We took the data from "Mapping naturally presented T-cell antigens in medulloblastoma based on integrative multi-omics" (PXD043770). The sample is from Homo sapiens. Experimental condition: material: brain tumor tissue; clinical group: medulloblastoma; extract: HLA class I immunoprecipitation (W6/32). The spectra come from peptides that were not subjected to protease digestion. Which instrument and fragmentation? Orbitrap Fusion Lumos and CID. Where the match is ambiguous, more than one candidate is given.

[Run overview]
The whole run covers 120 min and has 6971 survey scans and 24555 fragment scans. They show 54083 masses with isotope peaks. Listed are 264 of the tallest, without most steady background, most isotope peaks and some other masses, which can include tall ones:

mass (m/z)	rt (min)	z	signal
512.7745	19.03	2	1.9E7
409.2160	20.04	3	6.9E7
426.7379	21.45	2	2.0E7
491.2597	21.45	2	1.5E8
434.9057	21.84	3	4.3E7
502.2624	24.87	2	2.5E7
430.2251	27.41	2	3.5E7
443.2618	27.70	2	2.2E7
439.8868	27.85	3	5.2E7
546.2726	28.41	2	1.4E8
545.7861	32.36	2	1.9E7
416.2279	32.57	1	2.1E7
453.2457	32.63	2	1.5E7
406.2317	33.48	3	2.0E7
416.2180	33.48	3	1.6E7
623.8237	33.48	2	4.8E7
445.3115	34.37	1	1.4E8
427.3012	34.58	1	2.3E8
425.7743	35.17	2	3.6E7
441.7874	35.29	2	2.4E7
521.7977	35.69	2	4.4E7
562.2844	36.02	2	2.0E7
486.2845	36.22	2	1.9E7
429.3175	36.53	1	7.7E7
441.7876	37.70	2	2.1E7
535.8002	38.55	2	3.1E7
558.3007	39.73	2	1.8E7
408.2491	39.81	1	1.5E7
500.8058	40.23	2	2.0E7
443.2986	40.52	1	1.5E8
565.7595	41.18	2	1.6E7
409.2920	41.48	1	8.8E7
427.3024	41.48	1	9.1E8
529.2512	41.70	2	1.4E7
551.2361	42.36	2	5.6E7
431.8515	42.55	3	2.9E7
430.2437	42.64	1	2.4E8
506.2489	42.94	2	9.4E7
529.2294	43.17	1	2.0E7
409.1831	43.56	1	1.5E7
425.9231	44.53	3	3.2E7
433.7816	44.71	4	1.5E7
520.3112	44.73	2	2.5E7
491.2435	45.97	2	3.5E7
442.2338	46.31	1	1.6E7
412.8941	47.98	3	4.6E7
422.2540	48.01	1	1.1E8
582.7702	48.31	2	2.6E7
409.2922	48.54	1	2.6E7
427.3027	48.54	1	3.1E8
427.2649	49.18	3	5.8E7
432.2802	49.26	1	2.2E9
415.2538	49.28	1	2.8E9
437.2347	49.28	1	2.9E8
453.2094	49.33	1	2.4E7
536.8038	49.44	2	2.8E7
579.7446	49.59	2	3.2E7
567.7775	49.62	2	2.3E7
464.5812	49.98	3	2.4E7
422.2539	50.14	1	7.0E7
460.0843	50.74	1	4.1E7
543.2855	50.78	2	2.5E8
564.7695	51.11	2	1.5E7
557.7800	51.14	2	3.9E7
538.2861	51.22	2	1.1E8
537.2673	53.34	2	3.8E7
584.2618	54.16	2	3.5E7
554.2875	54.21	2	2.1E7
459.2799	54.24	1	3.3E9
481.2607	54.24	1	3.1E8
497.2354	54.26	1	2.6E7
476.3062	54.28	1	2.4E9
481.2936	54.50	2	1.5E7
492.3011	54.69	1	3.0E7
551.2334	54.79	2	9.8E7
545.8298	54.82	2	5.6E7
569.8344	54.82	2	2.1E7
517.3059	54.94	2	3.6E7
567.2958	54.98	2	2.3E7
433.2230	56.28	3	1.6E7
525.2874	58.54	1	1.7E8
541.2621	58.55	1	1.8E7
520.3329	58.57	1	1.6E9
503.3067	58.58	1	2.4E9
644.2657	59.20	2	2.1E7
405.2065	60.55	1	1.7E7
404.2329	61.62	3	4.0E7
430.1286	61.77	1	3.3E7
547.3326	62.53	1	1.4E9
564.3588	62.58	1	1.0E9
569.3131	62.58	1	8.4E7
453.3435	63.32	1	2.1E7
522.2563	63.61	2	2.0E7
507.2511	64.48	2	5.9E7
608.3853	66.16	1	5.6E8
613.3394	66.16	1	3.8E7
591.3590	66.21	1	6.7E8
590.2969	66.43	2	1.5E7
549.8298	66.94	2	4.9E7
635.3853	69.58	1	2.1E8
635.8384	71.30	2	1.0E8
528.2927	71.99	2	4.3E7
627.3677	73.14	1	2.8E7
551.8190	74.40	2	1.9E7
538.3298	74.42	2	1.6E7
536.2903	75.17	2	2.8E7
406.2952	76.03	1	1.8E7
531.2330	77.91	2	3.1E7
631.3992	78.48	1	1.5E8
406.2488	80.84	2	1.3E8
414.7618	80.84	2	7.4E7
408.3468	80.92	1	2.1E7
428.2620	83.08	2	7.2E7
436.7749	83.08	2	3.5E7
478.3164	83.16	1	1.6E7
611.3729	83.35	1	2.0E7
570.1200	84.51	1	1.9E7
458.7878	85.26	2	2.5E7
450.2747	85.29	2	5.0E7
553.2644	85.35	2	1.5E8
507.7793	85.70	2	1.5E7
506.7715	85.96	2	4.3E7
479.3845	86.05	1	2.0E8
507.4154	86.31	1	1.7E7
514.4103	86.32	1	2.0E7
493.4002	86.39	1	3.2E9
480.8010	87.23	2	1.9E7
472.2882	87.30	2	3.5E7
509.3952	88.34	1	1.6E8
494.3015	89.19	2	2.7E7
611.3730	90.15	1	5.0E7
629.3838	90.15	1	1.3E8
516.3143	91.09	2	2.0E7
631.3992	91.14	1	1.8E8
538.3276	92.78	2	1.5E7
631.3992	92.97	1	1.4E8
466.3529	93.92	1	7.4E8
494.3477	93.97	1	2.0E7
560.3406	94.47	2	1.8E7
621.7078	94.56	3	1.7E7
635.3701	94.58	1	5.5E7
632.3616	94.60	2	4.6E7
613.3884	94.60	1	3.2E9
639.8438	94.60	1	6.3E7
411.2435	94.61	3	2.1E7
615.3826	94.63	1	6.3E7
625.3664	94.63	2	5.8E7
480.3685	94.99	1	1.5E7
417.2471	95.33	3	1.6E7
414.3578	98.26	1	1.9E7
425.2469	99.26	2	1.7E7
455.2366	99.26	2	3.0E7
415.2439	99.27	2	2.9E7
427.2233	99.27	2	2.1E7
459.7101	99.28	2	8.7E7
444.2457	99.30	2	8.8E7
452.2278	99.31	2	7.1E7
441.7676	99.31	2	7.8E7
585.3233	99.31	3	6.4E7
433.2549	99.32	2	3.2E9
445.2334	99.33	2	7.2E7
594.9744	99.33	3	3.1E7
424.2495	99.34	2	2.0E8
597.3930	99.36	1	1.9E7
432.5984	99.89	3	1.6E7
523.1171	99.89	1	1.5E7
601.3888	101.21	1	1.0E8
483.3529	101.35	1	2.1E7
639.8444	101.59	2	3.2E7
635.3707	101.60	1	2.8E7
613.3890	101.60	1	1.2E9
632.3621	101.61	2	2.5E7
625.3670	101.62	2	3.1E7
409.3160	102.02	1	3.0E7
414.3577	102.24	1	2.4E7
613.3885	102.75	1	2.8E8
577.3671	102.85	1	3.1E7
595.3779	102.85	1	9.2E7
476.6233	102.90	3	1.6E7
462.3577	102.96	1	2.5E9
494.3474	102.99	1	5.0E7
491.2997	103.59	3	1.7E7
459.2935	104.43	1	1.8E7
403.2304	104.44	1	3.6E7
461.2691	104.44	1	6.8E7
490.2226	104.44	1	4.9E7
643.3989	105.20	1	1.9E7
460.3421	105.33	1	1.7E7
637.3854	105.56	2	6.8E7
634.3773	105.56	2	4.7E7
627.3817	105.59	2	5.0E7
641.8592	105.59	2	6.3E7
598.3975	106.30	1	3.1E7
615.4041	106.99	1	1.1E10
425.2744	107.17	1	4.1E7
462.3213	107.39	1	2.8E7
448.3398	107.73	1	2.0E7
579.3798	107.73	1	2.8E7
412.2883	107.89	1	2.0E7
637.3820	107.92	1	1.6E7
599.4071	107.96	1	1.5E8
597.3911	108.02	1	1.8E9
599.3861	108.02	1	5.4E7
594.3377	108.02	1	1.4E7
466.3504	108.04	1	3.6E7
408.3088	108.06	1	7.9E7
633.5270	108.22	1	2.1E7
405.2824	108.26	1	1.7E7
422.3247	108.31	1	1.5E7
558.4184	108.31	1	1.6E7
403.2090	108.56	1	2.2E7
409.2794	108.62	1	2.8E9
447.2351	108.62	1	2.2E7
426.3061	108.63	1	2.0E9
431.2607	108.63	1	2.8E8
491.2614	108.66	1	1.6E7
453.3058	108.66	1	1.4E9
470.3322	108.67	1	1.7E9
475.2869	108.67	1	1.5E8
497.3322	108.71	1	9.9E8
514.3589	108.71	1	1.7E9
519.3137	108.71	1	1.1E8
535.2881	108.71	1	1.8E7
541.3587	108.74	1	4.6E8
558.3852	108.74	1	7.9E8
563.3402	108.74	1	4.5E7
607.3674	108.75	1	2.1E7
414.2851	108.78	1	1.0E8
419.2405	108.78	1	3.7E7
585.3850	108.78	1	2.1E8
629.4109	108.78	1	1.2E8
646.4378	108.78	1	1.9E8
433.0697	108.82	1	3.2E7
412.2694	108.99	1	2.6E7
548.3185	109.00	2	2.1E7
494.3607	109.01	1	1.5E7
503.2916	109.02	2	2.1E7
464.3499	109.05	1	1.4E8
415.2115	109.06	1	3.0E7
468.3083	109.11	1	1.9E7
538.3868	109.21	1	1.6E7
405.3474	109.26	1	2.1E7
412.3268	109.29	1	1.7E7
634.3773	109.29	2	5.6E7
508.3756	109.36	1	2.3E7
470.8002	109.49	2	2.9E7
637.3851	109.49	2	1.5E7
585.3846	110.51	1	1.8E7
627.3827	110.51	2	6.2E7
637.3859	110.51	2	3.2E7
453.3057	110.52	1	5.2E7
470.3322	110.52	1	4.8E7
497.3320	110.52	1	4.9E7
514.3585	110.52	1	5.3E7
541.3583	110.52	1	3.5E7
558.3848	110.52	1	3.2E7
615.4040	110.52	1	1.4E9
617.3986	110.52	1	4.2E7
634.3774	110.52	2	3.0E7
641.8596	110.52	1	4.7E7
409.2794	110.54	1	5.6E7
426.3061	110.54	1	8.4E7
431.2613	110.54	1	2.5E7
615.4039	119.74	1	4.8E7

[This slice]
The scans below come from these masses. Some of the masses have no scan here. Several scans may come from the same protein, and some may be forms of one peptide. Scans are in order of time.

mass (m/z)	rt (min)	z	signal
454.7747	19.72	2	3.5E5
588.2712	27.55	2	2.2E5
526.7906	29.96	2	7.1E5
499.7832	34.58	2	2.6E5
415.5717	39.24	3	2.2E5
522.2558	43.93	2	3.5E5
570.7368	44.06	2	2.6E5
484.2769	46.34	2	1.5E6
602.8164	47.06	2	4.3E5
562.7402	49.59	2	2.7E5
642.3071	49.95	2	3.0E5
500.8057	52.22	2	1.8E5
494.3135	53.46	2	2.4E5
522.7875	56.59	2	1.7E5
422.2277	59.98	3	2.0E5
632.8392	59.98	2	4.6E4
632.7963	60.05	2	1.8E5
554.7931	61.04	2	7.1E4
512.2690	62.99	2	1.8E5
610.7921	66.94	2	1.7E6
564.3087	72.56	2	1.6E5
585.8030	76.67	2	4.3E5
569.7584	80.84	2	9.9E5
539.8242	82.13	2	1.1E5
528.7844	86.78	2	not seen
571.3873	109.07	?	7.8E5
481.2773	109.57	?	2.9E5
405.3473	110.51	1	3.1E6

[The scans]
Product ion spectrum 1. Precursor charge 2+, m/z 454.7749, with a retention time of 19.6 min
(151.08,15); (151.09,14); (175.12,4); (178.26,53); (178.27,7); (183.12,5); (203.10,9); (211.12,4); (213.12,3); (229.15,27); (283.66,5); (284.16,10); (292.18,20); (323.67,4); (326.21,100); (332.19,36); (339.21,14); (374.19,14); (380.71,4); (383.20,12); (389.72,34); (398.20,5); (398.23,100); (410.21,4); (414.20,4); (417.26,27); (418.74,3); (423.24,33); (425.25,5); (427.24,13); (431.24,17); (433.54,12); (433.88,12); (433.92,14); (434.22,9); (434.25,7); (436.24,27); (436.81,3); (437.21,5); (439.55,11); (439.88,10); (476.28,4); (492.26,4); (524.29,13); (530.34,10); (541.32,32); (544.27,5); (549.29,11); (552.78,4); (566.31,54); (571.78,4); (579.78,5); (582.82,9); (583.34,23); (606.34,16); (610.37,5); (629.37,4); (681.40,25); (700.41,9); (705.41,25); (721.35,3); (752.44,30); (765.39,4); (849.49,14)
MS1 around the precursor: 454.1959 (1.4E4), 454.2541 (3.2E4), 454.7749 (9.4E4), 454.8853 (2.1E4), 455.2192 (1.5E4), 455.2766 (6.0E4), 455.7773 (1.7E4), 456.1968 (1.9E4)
ID: RAARGAPPL
Estimated probability: 0.90
Source protein: WAS/WASL-interacting protein family member 2 (WIPF2, Q8TF74)
Ion assignments: {"y2": 229.15, "y3": 326.21, "y6": 610.37, "y7": 681.40, "y8": 752.44, "b6": 583.34, "b6^2+": 292.18, "b2-17": 211.12, "b6-17": 566.31, "b6-17^2+": 283.66, "b7-17^2+": 332.19, "b8-17^2+": 380.71}

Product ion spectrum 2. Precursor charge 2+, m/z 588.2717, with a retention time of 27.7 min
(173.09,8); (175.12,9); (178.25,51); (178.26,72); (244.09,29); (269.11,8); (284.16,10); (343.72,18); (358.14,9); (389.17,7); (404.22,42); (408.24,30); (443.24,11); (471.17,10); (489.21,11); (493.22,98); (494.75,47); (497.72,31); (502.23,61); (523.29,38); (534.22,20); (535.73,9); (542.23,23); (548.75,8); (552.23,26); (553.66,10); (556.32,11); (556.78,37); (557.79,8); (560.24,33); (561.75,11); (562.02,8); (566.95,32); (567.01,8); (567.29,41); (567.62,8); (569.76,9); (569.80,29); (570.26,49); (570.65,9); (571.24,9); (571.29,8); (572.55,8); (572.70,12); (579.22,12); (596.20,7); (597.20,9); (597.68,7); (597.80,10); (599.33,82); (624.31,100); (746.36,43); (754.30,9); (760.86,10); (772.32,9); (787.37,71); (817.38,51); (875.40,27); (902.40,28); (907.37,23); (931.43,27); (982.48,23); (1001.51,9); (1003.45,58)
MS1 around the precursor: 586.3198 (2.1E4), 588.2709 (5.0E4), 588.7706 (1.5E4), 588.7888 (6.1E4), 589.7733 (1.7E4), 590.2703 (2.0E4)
ID: TATDYGYTQR
Estimated probability: 0.99
Source protein: Zinc finger RNA-binding protein (ZFR, Q96KR1)
Ion assignments: {"y1": 175.12, "y3": 404.22, "y4": 567.29, "y5": 624.31, "y6": 787.37, "y7": 902.40, "y8": 1003.45, "y8^2+": 502.23, "b2": 173.09, "b4": 389.17, "b5": 552.23, "b7": 772.32, "y8-18^2+": 493.22, "b5-18": 534.22, "b7-18": 754.30}

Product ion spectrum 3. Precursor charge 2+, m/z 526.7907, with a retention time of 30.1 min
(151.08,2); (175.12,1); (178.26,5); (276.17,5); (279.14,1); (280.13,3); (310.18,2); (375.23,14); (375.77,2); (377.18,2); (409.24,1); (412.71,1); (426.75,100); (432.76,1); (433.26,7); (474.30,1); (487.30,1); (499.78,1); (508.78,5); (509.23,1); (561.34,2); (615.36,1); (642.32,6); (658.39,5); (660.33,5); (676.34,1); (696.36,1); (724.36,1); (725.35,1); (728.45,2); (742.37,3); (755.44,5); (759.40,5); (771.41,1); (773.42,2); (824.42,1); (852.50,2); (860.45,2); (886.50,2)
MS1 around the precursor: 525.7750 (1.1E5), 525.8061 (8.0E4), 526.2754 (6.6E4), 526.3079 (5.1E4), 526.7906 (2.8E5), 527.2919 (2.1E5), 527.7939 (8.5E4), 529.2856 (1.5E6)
ID: EAPPPSVVTR
Estimated probability: 0.99
Source protein: Probable ATP-dependent RNA helicase DDX17 (DDX17, Q92841)
Ion assignments: {"y1": 175.12, "y2": 276.17, "y3": 375.23, "y4": 474.30, "y5": 561.34, "y6": 658.39, "y7": 755.44, "y8": 852.50, "y8^2+": 426.75, "b3-18": 280.13, "b4-18": 377.18, "b7-18": 660.33, "b8-18": 759.40, "b9-18": 860.45}

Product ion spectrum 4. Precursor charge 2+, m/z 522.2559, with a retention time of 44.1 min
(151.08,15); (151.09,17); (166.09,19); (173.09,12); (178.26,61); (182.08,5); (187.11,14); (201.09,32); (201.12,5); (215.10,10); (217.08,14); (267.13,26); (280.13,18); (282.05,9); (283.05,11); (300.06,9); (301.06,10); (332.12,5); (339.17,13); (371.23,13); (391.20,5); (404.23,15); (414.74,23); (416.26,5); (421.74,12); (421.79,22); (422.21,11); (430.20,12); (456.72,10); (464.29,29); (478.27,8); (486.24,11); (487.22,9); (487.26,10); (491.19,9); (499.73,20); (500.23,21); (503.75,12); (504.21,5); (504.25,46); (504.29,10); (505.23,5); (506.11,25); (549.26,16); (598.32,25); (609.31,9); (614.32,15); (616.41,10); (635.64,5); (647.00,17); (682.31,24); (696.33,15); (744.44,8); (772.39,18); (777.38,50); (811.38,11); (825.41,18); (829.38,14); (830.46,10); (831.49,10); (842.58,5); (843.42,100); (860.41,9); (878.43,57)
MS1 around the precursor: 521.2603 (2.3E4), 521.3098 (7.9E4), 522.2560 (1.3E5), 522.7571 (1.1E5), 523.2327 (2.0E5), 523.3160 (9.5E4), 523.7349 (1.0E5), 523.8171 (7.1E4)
ID: AEADKVYTF
Estimated probability: 0.99
Source protein: Zinc finger protein 608 (ZNF608, Q9ULD9)
Ion assignments: {"y1": 166.09, "y2": 267.13, "y3": 430.20, "y6": 772.39, "y7": 843.42, "b2": 201.09, "b6": 614.32, "b7": 777.38, "b8": 878.43, "y7-18": 825.41, "b8-18": 860.41, "a2": 173.09}

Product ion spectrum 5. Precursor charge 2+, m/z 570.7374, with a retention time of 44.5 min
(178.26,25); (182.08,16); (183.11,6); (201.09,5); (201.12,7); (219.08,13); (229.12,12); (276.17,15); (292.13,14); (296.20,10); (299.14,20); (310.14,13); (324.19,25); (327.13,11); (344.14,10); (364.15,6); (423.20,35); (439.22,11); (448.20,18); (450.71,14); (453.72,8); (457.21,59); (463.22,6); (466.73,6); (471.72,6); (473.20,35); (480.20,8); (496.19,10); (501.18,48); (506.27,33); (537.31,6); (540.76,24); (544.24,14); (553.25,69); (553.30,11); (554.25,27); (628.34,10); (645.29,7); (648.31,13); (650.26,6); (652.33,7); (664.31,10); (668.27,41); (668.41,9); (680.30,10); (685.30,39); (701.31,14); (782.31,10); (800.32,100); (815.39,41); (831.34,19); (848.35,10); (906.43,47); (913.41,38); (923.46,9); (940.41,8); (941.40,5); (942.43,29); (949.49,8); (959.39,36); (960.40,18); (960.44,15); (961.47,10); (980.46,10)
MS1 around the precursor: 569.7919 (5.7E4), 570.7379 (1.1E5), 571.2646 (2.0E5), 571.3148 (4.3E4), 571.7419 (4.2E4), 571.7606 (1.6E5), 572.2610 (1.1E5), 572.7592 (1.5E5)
ID: YM(ox)GQTAYQY
Estimated probability: 0.99
Source protein: Probable ATP-dependent RNA helicase DDX17 (DDX17, Q92841)
Ion assignments: {"y1": 182.08, "y2": 310.14, "y3": 473.20, "y4": 544.24, "y5": 645.29, "b4": 496.19, "b6": 668.27, "b7": 831.34, "b8": 959.39, "y2-18": 292.13, "y8-64": 913.41, "b6-18": 650.26}

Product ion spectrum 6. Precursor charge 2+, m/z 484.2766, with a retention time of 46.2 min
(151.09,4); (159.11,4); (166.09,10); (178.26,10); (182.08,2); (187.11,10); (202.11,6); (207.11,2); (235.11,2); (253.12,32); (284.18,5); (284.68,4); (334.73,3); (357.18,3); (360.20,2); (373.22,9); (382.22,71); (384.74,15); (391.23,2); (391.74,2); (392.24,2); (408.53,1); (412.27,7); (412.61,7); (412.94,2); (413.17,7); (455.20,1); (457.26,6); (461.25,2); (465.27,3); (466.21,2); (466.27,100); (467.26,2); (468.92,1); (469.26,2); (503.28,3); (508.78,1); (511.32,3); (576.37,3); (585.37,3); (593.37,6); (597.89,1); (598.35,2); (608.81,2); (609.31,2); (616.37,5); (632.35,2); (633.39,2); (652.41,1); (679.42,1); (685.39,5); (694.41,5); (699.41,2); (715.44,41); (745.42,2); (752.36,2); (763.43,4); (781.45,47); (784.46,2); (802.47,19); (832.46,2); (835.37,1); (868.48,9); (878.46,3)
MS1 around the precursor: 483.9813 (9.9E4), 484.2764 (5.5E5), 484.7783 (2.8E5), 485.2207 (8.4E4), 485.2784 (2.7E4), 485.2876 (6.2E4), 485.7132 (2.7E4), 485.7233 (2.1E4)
ID: VSSTKLVSF
Estimated probability: 0.99
Source protein: Cation-independent mannose-6-phosphate receptor (IGF2R, P11717)
Ion assignments: {"y1": 166.09, "y2": 253.12, "y4": 465.27, "y5": 593.37, "y6": 694.41, "y7": 781.45, "y7^2+": 391.23, "y8": 868.48, "b2": 187.11, "b5": 503.28, "b6": 616.37, "b7": 715.44, "b8": 802.47, "y2-18": 235.11, "y7-18": 763.43, "y7-18^2+": 382.22, "b4-18": 357.18, "b6-18": 598.35, "b8-18": 784.46, "a2": 159.11}

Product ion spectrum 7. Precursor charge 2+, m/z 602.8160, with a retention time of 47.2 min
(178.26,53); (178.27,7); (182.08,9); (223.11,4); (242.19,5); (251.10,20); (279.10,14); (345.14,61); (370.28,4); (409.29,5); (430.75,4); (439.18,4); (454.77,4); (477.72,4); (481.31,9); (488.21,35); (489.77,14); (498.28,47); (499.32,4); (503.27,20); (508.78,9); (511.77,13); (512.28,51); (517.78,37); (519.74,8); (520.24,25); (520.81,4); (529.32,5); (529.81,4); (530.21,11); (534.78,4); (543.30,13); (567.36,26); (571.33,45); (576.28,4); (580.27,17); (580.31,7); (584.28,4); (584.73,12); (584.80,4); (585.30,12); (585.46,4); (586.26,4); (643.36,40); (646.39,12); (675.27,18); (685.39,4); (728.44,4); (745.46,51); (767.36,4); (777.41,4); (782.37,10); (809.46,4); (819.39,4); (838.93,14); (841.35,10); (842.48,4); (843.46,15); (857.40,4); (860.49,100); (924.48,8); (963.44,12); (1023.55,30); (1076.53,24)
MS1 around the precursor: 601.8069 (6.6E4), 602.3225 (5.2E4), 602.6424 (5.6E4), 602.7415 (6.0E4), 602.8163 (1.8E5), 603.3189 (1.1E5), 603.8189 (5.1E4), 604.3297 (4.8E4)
ID: KLKEFVDYY
Estimated probability: 0.99
Source protein: Lysine-specific demethylase PHF2 (PHF2, O75151)
Ion assignments: {"y1": 182.08, "y2": 345.14, "y7": 963.44, "y8": 1076.53, "b2": 242.19, "b3": 370.28, "b4": 499.32, "b5": 646.39, "b6": 745.46, "b7": 860.49, "b7^2+": 430.75, "b8": 1023.55, "b8^2+": 512.28, "b4-18": 481.31, "b7-18": 842.48, "b7-17": 843.46, "b8-18^2+": 503.27, "internal-DY-28": 251.10, "internal-DY": 279.10}

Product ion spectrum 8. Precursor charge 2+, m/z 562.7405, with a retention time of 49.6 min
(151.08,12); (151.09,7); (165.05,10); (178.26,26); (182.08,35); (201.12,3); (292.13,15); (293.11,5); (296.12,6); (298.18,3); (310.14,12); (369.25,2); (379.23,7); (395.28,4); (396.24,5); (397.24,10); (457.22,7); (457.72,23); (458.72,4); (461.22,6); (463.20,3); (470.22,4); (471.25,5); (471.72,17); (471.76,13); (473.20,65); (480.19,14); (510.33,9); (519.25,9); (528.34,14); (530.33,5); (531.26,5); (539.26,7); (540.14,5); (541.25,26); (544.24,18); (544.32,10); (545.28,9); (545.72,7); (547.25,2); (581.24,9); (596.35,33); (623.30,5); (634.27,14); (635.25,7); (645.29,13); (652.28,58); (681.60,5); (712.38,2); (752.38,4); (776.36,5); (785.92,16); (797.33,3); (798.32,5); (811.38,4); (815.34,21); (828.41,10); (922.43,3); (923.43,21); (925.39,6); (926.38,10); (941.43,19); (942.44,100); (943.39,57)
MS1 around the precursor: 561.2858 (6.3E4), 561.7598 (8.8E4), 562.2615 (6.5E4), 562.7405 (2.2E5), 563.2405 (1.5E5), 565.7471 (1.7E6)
Relative to scan 5, this peptide measures about 15.99 Da lighter. Recurring here: that scan's y1, y2, y3, y4 and y5. Shifted by that mass: that scan's b4 to 480.19, b6 to 652.28, b7 to 815.34, b8 to 943.39.
ID: YMGQTAYQY
Estimated probability: 0.99
Source protein: Probable ATP-dependent RNA helicase DDX17 (DDX17, Q92841)
Ion assignments: {"y1": 182.08, "y2": 310.14, "y3": 473.20, "y4": 544.24, "y5": 645.29, "b4": 480.19, "b5": 581.24, "b6": 652.28, "b7": 815.34, "b8": 943.39, "y2-18": 292.13, "y2-17": 293.11, "b6-18": 634.27, "b6-17": 635.25, "b7-18": 797.33, "b7-17": 798.32, "b8-18": 925.39, "b8-17": 926.38}

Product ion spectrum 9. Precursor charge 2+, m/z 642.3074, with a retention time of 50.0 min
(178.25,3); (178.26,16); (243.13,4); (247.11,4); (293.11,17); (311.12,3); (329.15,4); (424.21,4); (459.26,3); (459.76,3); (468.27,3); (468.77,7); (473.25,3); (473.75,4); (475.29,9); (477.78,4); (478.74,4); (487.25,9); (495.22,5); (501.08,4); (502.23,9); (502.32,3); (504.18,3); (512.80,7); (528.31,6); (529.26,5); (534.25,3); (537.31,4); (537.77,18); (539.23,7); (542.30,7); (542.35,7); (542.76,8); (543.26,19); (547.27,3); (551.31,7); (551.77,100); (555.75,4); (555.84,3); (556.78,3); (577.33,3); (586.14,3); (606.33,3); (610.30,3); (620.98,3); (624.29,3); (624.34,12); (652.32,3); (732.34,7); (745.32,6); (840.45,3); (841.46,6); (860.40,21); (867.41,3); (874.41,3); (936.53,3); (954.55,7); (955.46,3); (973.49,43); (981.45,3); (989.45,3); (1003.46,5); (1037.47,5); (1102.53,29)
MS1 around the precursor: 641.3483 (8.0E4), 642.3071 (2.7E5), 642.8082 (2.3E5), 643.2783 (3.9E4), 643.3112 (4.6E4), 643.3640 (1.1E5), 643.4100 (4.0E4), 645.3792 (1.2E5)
ID: VFYHGQQLEY
Estimated probability: 0.99
Source protein: Adenylate cyclase type 8 (ADCY8, P40145)
Ion assignments: {"y2": 311.12, "y3": 424.21, "y7": 874.41, "y8": 1037.47, "b4": 547.27, "b6": 732.34, "b7": 860.40, "b8": 973.49, "b8^2+": 487.25, "b9": 1102.53, "b9^2+": 551.77, "y2-18": 293.11, "y4-18": 534.25, "b4-18": 529.26, "b8-17^2+": 478.74, "b9-18^2+": 542.76, "b9-17^2+": 543.26, "internal-LE": 243.13}

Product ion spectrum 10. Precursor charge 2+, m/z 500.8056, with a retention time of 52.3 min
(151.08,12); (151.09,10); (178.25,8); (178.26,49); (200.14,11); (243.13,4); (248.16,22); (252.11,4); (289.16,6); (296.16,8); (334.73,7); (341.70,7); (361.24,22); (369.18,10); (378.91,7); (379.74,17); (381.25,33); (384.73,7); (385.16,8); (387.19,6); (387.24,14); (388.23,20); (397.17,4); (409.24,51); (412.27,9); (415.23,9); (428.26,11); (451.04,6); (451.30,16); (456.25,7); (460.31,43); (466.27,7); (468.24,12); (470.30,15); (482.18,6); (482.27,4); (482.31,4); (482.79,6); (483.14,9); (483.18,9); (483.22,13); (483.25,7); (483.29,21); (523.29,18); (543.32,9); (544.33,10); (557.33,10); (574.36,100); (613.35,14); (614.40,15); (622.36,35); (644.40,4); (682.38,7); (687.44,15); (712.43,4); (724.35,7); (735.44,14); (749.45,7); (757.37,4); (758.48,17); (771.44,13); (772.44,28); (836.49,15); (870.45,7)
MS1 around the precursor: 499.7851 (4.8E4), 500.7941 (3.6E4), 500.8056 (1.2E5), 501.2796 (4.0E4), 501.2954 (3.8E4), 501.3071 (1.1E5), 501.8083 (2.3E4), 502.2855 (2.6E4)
ID: ELALNVITK
Estimated probability: 0.98
Source protein: Cyclin-H (CCNH, P51946)
Ion assignments: {"y2": 248.16, "y3": 361.24, "y4": 460.31, "y5": 574.36, "y6": 687.44, "y7": 758.48, "y7^2+": 379.74, "b2": 243.13, "y5-17": 557.33, "b3-18": 296.16, "b4-18": 409.24, "b5-18": 523.29, "b6-18": 622.36, "b7-18": 735.44, "b8-18": 836.49}
Probably co-isolated: DASLLIVNR/2 at m/z 500.79, with y2 289.16, b4 387.19, y3 388.23, b6 613.35, y5 614.40, b7 712.43

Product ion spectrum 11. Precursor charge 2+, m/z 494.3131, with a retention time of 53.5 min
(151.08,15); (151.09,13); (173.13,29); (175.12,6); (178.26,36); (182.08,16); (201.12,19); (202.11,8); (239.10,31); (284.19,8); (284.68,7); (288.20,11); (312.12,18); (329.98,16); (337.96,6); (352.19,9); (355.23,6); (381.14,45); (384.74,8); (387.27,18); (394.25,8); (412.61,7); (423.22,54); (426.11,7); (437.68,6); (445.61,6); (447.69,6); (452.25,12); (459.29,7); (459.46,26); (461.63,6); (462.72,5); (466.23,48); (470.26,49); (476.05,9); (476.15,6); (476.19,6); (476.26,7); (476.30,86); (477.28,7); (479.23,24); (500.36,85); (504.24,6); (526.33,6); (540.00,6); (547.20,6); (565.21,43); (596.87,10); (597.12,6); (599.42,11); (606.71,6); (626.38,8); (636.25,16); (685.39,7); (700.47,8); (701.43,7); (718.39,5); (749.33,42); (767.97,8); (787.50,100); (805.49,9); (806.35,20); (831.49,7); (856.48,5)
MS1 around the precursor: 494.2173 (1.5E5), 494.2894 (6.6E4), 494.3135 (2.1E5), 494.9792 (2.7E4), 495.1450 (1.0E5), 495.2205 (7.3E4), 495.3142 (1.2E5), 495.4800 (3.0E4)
ID: TVSSLIIVR
Estimated probability: 0.50
Competing matches: LSSTVLIVR, 0.35
More than one sequence is compatible with the scan.
Source protein: Transmembrane protein 131 (TMEM131, Q92545), if the peptide is right
Ion assignments, assuming the first: {"y1": 175.12, "y3": 387.27, "y4": 500.36, "y6": 700.47, "y7": 787.50, "y7^2+": 394.25, "b2": 201.12, "b5-18": 470.26, "a2": 173.13}

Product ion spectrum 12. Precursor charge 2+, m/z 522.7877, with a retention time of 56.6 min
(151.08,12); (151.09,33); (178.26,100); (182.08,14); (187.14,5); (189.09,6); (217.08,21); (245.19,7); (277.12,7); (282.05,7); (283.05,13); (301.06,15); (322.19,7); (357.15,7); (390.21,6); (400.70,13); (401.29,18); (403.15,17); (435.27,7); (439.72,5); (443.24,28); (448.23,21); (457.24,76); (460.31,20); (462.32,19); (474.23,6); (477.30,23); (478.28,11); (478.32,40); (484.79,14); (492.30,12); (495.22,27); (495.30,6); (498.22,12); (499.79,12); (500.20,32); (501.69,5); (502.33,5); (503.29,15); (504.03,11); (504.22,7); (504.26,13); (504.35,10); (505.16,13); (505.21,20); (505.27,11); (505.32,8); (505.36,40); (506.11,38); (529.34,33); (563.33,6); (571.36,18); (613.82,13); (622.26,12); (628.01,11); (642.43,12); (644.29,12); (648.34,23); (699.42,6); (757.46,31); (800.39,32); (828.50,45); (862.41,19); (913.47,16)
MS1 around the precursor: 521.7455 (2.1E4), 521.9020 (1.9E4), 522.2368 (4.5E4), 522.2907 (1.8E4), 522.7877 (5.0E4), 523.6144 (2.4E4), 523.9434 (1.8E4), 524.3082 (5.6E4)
ID: SEADIQRLL
Estimated probability: 0.99
Source protein: Neuroendocrine protein 7B2 (SCG5, P05408)
Ion assignments: {"y2": 245.19, "y3": 401.29, "y4": 529.34, "y5": 642.43, "y6": 757.46, "y7": 828.50, "b2": 217.08, "b4": 403.15, "b6": 644.29, "b7": 800.39, "b7^2+": 400.70, "b8": 913.47, "b8^2+": 457.24, "b5-18": 498.22, "b8-18^2+": 448.23, "a2": 189.09}

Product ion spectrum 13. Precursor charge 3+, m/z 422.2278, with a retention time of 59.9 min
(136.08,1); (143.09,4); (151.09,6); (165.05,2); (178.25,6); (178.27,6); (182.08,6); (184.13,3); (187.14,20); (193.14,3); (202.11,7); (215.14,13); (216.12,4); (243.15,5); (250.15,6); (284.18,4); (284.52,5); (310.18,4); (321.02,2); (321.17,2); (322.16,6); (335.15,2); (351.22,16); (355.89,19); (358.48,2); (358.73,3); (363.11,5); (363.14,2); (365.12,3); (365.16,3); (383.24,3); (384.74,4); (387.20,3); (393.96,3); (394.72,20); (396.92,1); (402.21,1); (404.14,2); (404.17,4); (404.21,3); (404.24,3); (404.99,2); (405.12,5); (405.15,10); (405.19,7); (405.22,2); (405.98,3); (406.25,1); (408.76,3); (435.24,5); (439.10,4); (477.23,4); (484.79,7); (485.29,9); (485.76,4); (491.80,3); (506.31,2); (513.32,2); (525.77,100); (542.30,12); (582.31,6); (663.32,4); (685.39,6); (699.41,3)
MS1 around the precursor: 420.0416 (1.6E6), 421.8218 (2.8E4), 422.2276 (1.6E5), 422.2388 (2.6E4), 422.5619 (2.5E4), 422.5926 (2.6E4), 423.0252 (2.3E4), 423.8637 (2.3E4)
ID: TLFDSRHLLY
Estimated probability: 0.99
Source protein: Neurofibromin (NF1, P21359)
Ion assignments: {"y1": 182.08, "y6^2+": 394.72, "y8^2+": 525.77, "y9^2+": 582.31, "b2": 215.14, "b4": 477.23, "b8^2+": 485.76, "b9^2+": 542.30, "a2": 187.14, "immonium Y": 136.08}

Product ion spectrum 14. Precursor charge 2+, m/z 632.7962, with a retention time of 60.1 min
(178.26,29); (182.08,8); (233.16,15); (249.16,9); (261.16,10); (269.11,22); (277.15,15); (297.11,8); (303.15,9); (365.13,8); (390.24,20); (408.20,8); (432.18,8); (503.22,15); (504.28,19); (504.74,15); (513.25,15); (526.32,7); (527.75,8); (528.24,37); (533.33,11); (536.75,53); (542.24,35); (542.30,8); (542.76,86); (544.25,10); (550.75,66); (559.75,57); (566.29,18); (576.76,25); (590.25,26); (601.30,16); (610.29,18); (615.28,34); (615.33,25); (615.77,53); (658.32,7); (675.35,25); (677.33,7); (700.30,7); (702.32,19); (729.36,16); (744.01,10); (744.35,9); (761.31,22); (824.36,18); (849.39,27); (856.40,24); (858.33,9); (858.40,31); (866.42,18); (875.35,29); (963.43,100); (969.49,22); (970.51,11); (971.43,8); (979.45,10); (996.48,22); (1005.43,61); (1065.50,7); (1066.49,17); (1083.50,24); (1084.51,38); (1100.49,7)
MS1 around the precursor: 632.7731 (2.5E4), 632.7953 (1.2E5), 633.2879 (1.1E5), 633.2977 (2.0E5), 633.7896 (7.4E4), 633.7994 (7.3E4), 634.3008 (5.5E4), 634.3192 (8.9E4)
ID: LYINGNGTYSY
Estimated probability: 0.99
Source protein: Nucleolar protein 4 (NOL4, O94818)
Ion assignments: {"y1": 182.08, "y2": 269.11, "y3": 432.18, "y5": 590.25, "y7": 761.31, "y8": 875.35, "b2": 277.15, "b3": 390.24, "b4": 504.28, "b6": 675.35, "b9": 996.48, "y8-17": 858.33, "b6-17": 658.32, "b9-17": 979.45, "b10-18": 1065.50, "b10-17": 1066.49, "a2": 249.16}

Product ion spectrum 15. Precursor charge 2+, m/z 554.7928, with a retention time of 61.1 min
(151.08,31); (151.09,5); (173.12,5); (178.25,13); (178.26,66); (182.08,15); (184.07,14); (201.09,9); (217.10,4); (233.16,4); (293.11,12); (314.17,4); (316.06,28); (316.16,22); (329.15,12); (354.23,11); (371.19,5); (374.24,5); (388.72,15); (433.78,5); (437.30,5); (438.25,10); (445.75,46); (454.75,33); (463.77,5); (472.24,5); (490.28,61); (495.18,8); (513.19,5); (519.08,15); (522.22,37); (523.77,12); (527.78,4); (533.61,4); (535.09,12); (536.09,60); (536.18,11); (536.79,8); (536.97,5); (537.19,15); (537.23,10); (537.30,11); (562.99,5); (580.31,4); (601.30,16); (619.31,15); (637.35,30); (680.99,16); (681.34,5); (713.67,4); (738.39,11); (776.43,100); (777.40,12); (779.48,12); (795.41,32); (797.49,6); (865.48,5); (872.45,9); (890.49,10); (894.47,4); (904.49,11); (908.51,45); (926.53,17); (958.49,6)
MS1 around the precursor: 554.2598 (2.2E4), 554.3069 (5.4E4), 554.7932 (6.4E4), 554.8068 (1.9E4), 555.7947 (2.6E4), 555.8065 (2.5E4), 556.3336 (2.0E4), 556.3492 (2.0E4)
ID: AELGTFPRAF
Estimated probability: 0.99
Source protein: Biogenesis of lysosome-related organelles complex 1 subunit 4 (BLOC1S4, Q9NUP1)
Ion assignments: {"y4": 490.28, "y5": 637.35, "y6": 738.39, "y7": 795.41, "y8^2+": 454.75, "b2": 201.09, "b3": 314.17, "b4": 371.19, "b5": 472.24, "b6": 619.31, "y7-18": 777.40, "y8-18": 890.49, "y8-18^2+": 445.75, "b6-18": 601.30}

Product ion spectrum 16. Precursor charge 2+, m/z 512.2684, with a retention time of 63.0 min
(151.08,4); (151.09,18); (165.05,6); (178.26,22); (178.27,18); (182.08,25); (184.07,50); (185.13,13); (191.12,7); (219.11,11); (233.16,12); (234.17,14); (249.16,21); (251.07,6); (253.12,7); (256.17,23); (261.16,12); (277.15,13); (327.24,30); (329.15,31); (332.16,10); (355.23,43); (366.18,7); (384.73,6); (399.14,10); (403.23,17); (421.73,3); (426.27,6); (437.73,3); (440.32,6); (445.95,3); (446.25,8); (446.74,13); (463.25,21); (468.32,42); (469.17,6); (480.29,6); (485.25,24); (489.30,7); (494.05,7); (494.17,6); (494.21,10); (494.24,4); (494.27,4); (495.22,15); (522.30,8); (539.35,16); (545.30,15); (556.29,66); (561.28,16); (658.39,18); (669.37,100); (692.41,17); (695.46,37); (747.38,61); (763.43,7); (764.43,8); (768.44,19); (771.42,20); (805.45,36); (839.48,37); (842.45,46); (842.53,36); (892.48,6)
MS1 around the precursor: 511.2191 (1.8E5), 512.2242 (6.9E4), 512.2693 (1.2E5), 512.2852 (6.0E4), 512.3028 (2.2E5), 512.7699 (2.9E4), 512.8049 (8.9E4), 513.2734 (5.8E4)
ID: YLFHPLAY
Estimated probability: 0.90
Source protein: Protein O-mannosyl-transferase 2 (POMT2, Q9UKY4)
Ion assignments: {"y1": 182.08, "y2": 253.12, "y4": 463.25, "y6": 747.38, "b2": 277.15, "b4": 561.28, "b6": 771.42, "b7": 842.45, "b7^2+": 421.73, "a2": 249.16}
Probably co-isolated: IAAVIARFY/2 at m/z 512.30, with b2 185.13, b3 256.17, y2 329.15, b4 355.23, b5 468.32, y3 485.25, b6 539.35, y4 556.29, y5 669.37, b7 695.46, y6 768.44, y7 839.48, b8 842.53

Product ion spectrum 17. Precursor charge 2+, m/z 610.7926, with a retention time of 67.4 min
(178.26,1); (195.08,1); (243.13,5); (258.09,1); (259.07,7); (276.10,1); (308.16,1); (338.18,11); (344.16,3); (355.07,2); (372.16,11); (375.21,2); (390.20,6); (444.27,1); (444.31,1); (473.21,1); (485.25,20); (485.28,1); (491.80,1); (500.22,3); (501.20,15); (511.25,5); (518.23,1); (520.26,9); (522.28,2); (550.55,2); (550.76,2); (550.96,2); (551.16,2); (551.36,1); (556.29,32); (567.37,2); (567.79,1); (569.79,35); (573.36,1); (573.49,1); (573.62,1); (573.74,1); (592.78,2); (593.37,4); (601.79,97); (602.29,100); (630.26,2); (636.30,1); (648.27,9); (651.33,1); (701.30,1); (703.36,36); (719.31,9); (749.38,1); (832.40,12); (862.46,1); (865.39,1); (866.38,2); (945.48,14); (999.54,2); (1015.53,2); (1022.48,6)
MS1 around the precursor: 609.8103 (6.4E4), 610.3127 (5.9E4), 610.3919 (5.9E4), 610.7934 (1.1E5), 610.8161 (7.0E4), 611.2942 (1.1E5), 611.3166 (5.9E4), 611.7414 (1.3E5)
ID: QM(ox)LEFAFRY
Estimated probability: 0.99
Source protein: Transcription initiation factor TFIID subunit 9B (TAF9B, Q9HBM6) (or a close relative)
Ion assignments: {"y2": 338.18, "y3": 485.25, "y4": 556.29, "y5": 703.36, "y6": 832.40, "y7": 945.48, "b2": 276.10, "b4": 518.23, "b8^2+": 520.26, "b2-18": 258.09, "b2-17": 259.07, "b3-17": 372.16, "b4-18": 500.22, "b4-17": 501.20, "b5-17": 648.27, "b6-17": 719.31, "b7-18": 865.39, "b7-17": 866.38, "b8-17": 1022.48, "b8-18^2+": 511.25, "precursor-18^2+": 601.79, "internal-LE": 243.13, "internal-AFR": 375.21, "internal-LEF": 390.20, "internal-FAFR": 522.28, "precursor-18^2+ 13C": 602.29}

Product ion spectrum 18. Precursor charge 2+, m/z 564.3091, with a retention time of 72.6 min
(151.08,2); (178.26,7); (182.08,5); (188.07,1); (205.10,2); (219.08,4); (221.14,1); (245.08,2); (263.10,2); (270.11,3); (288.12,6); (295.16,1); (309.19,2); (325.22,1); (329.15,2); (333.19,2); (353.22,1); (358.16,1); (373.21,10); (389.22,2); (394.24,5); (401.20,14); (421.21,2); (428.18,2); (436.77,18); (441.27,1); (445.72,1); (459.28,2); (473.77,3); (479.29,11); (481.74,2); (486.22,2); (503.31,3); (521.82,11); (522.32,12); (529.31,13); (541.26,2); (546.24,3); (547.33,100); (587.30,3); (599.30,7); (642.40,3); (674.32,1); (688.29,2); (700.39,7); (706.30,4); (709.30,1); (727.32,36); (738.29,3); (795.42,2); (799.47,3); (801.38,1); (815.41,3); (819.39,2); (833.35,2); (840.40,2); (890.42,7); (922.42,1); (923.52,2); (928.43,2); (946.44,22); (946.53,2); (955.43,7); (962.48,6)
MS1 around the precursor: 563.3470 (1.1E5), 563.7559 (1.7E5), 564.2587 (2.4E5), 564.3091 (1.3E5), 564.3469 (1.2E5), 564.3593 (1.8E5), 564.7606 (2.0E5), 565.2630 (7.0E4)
ID: DELQIPVKW
Estimated probability: 0.90
Source protein: Adenylosuccinate synthetase isozyme 2 (ADSS2, P30520)
Ion assignments: {"y1": 205.10, "y2": 333.19, "y4": 529.31, "y5": 642.40, "b2": 245.08, "b3": 358.16, "b4": 486.22, "b5": 599.30, "b7": 795.42, "b8": 923.52}

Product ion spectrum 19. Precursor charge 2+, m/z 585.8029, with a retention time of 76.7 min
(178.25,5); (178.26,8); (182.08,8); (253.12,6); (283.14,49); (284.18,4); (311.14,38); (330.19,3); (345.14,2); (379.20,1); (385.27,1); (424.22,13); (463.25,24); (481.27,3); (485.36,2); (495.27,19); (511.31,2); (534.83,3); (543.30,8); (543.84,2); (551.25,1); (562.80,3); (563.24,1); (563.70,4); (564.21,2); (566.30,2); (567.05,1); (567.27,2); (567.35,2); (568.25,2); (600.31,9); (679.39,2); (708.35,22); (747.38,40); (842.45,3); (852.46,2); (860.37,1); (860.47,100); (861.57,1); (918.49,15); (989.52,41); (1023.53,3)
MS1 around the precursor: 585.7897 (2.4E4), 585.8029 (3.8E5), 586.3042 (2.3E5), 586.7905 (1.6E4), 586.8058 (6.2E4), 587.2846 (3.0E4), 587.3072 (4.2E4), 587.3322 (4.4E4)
Compared with scan 16, the neutral mass is about 147.07 Da heavier. Shared peaks include scan 16's y1, y2, y4 and y6. Shifted by that mass, divided by the ion's charge: scan 16's b2 to 424.22 (b3 here), b4 to 708.35 (b5 here), b6 to 918.49 (b7 here), b7 to 989.52 (b8 here), b7^2+ to 495.27 (b8^2+ here).
ID: FYLFHPLAY
Estimated probability: 0.99
Source protein: Protein O-mannosyl-transferase 2 (POMT2, Q9UKY4)
Ion assignments: {"y1": 182.08, "y2": 253.12, "y4": 463.25, "y5": 600.31, "y6": 747.38, "y7": 860.47, "y8": 1023.53, "b2": 311.14, "b3": 424.22, "b5": 708.35, "b7": 918.49, "b8": 989.52, "b8^2+": 495.27, "a2": 283.14}

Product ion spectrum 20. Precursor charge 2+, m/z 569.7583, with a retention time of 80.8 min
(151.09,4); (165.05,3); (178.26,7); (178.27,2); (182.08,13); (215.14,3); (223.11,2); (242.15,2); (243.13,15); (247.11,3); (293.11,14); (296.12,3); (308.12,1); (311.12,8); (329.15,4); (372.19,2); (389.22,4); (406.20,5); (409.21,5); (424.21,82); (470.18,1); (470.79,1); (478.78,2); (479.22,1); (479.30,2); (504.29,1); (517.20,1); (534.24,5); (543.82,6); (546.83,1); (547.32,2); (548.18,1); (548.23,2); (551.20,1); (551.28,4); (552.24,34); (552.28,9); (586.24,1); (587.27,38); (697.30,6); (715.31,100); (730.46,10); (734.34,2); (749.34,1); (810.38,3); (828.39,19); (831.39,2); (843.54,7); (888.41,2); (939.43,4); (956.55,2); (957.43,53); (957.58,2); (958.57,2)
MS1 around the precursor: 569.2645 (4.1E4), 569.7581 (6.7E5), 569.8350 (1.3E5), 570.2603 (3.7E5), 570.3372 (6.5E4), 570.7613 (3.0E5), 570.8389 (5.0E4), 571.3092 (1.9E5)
ID: SYGPFYLEY
Estimated probability: 0.99
Source protein: AKT-interacting protein (AKTIP, Q9H8T0)
Ion assignments: {"y1": 182.08, "y2": 311.12, "y3": 424.21, "y4": 587.27, "y5": 734.34, "y6": 831.39, "y7": 888.41, "b3": 308.12, "b5": 552.24, "b6": 715.31, "b7": 828.39, "b8": 957.43, "y2-18": 293.11, "y3-18": 406.20, "b5-18": 534.24, "b6-18": 697.30, "b7-18": 810.38, "b8-18": 939.43, "a2": 223.11, "internal-LE-28": 215.14, "internal-LE": 243.13}
Probably co-isolated: SFIRLLLNY/2 at m/z 569.83, with y2 296.12, y3 409.21, b4 504.29, b6 730.46, b7 843.54, b8 957.58

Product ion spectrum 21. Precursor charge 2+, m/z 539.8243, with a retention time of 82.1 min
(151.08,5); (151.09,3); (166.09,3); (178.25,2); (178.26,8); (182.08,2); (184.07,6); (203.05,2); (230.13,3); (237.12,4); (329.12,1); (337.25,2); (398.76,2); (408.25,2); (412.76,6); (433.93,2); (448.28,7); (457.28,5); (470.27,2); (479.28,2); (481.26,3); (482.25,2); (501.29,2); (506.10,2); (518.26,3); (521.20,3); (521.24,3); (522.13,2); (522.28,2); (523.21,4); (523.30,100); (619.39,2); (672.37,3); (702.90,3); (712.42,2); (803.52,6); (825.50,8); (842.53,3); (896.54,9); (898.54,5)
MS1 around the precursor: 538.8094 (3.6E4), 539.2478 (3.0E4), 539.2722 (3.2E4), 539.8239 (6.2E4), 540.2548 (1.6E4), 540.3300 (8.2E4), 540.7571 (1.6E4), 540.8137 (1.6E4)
ID: QFALRLLAF
Estimated probability: 0.99
Source protein: Zinc finger RNA-binding protein (ZFR, Q96KR1)
Ion assignments: {"y1": 166.09, "y2": 237.12, "y5": 619.39, "y7": 803.52, "b7": 842.53, "b8^2+": 457.28, "b6-17": 712.42, "b7-17": 825.50, "b7-18^2+": 412.76, "b8-17": 896.54, "b8-18^2+": 448.28}

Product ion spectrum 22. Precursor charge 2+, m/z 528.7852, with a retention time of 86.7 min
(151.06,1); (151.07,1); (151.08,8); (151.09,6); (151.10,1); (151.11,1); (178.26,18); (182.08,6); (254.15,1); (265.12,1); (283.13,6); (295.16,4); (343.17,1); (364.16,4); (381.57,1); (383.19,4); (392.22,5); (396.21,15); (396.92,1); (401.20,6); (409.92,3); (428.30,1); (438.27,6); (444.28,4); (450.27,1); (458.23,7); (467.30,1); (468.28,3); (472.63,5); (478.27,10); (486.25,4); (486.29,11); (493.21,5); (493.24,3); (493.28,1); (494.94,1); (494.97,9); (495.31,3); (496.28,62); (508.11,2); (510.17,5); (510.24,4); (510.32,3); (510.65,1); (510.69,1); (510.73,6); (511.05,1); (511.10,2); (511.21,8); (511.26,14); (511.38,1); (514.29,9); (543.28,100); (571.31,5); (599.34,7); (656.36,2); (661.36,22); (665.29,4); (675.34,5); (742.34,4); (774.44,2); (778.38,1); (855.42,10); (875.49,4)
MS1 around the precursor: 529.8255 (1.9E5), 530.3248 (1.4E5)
ID: GTIEIFLTY
Estimated probability: 0.99
Source protein: Solute carrier family 12 member 7 (SLC12A7, Q9Y666)
Ion assignments: {"y1": 182.08, "y2": 283.13, "y3": 396.21, "y4": 543.28, "y5": 656.36, "b4": 401.20, "b5": 514.29, "b6": 661.36, "b7": 774.44, "b8": 875.49, "y2-18": 265.12, "b3-18": 254.15, "b4-18": 383.19, "b5-18": 496.28, "a5": 486.29}

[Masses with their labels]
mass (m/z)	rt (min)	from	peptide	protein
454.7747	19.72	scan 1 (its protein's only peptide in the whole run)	RAARGAPPL	WIPF2 (rests on one peptide)
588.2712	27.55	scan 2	TATDYGYTQR	ZFR
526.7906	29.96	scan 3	EAPPPSVVTR	DDX17
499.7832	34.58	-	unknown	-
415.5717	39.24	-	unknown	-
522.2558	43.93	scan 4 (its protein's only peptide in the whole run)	AEADKVYTF	ZNF608 (rests on one peptide)
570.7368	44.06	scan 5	YM(ox)GQTAYQY	DDX17
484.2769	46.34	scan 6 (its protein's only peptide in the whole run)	VSSTKLVSF	IGF2R (rests on one peptide)
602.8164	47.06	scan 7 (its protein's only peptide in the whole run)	KLKEFVDYY	PHF2 (rests on one peptide)
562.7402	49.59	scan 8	YMGQTAYQY	DDX17
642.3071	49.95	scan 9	VFYHGQQLEY	ADCY8
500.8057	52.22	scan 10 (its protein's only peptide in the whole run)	ELALNVITK	CCNH (rests on one peptide)
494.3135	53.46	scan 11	TVSSLIIVR (only a guess)	TMEM131, if the peptide is right
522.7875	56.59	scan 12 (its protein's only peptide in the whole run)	SEADIQRLL	SCG5 (rests on one peptide)
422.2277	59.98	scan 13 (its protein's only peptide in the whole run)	TLFDSRHLLY	NF1 (rests on one peptide)
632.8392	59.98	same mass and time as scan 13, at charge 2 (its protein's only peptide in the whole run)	TLFDSRHLLY	NF1 (rests on one peptide)
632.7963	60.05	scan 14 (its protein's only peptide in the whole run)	LYINGNGTYSY	NOL4 (rests on one peptide)
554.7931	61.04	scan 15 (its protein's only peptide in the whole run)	AELGTFPRAF	BLOC1S4 (rests on one peptide)
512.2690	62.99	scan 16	YLFHPLAY	POMT2
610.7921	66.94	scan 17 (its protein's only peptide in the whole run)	QM(ox)LEFAFRY	TAF9B (or a close relative) (rests on one peptide)
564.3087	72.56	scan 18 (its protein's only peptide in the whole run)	DELQIPVKW	ADSS2 (rests on one peptide)
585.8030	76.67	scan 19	FYLFHPLAY	POMT2
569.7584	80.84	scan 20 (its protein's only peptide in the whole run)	SYGPFYLEY	AKTIP (rests on one peptide)
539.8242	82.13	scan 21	QFALRLLAF	ZFR
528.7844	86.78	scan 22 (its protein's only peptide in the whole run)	GTIEIFLTY	SLC12A7 (rests on one peptide)
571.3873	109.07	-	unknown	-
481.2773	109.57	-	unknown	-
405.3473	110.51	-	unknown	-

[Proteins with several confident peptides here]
- Scans 2 and 21: 2 peptides of Zinc finger RNA-binding protein (ZFR, Q96KR1). These scans cover residues 114-123 and 1015-1023 of its 1074 residues.
- Scans 3, 5 and 8: 2 peptides of Probable ATP-dependent RNA helicase DDX17 (DDX17, Q92841). These scans cover residues 47-56 and 709-717 of its 729 residues.
- Scans 16 and 19: 2 peptides of Protein O-mannosyl-transferase 2 (POMT2, Q9UKY4). These scans cover residues 717-725 of its 750 residues.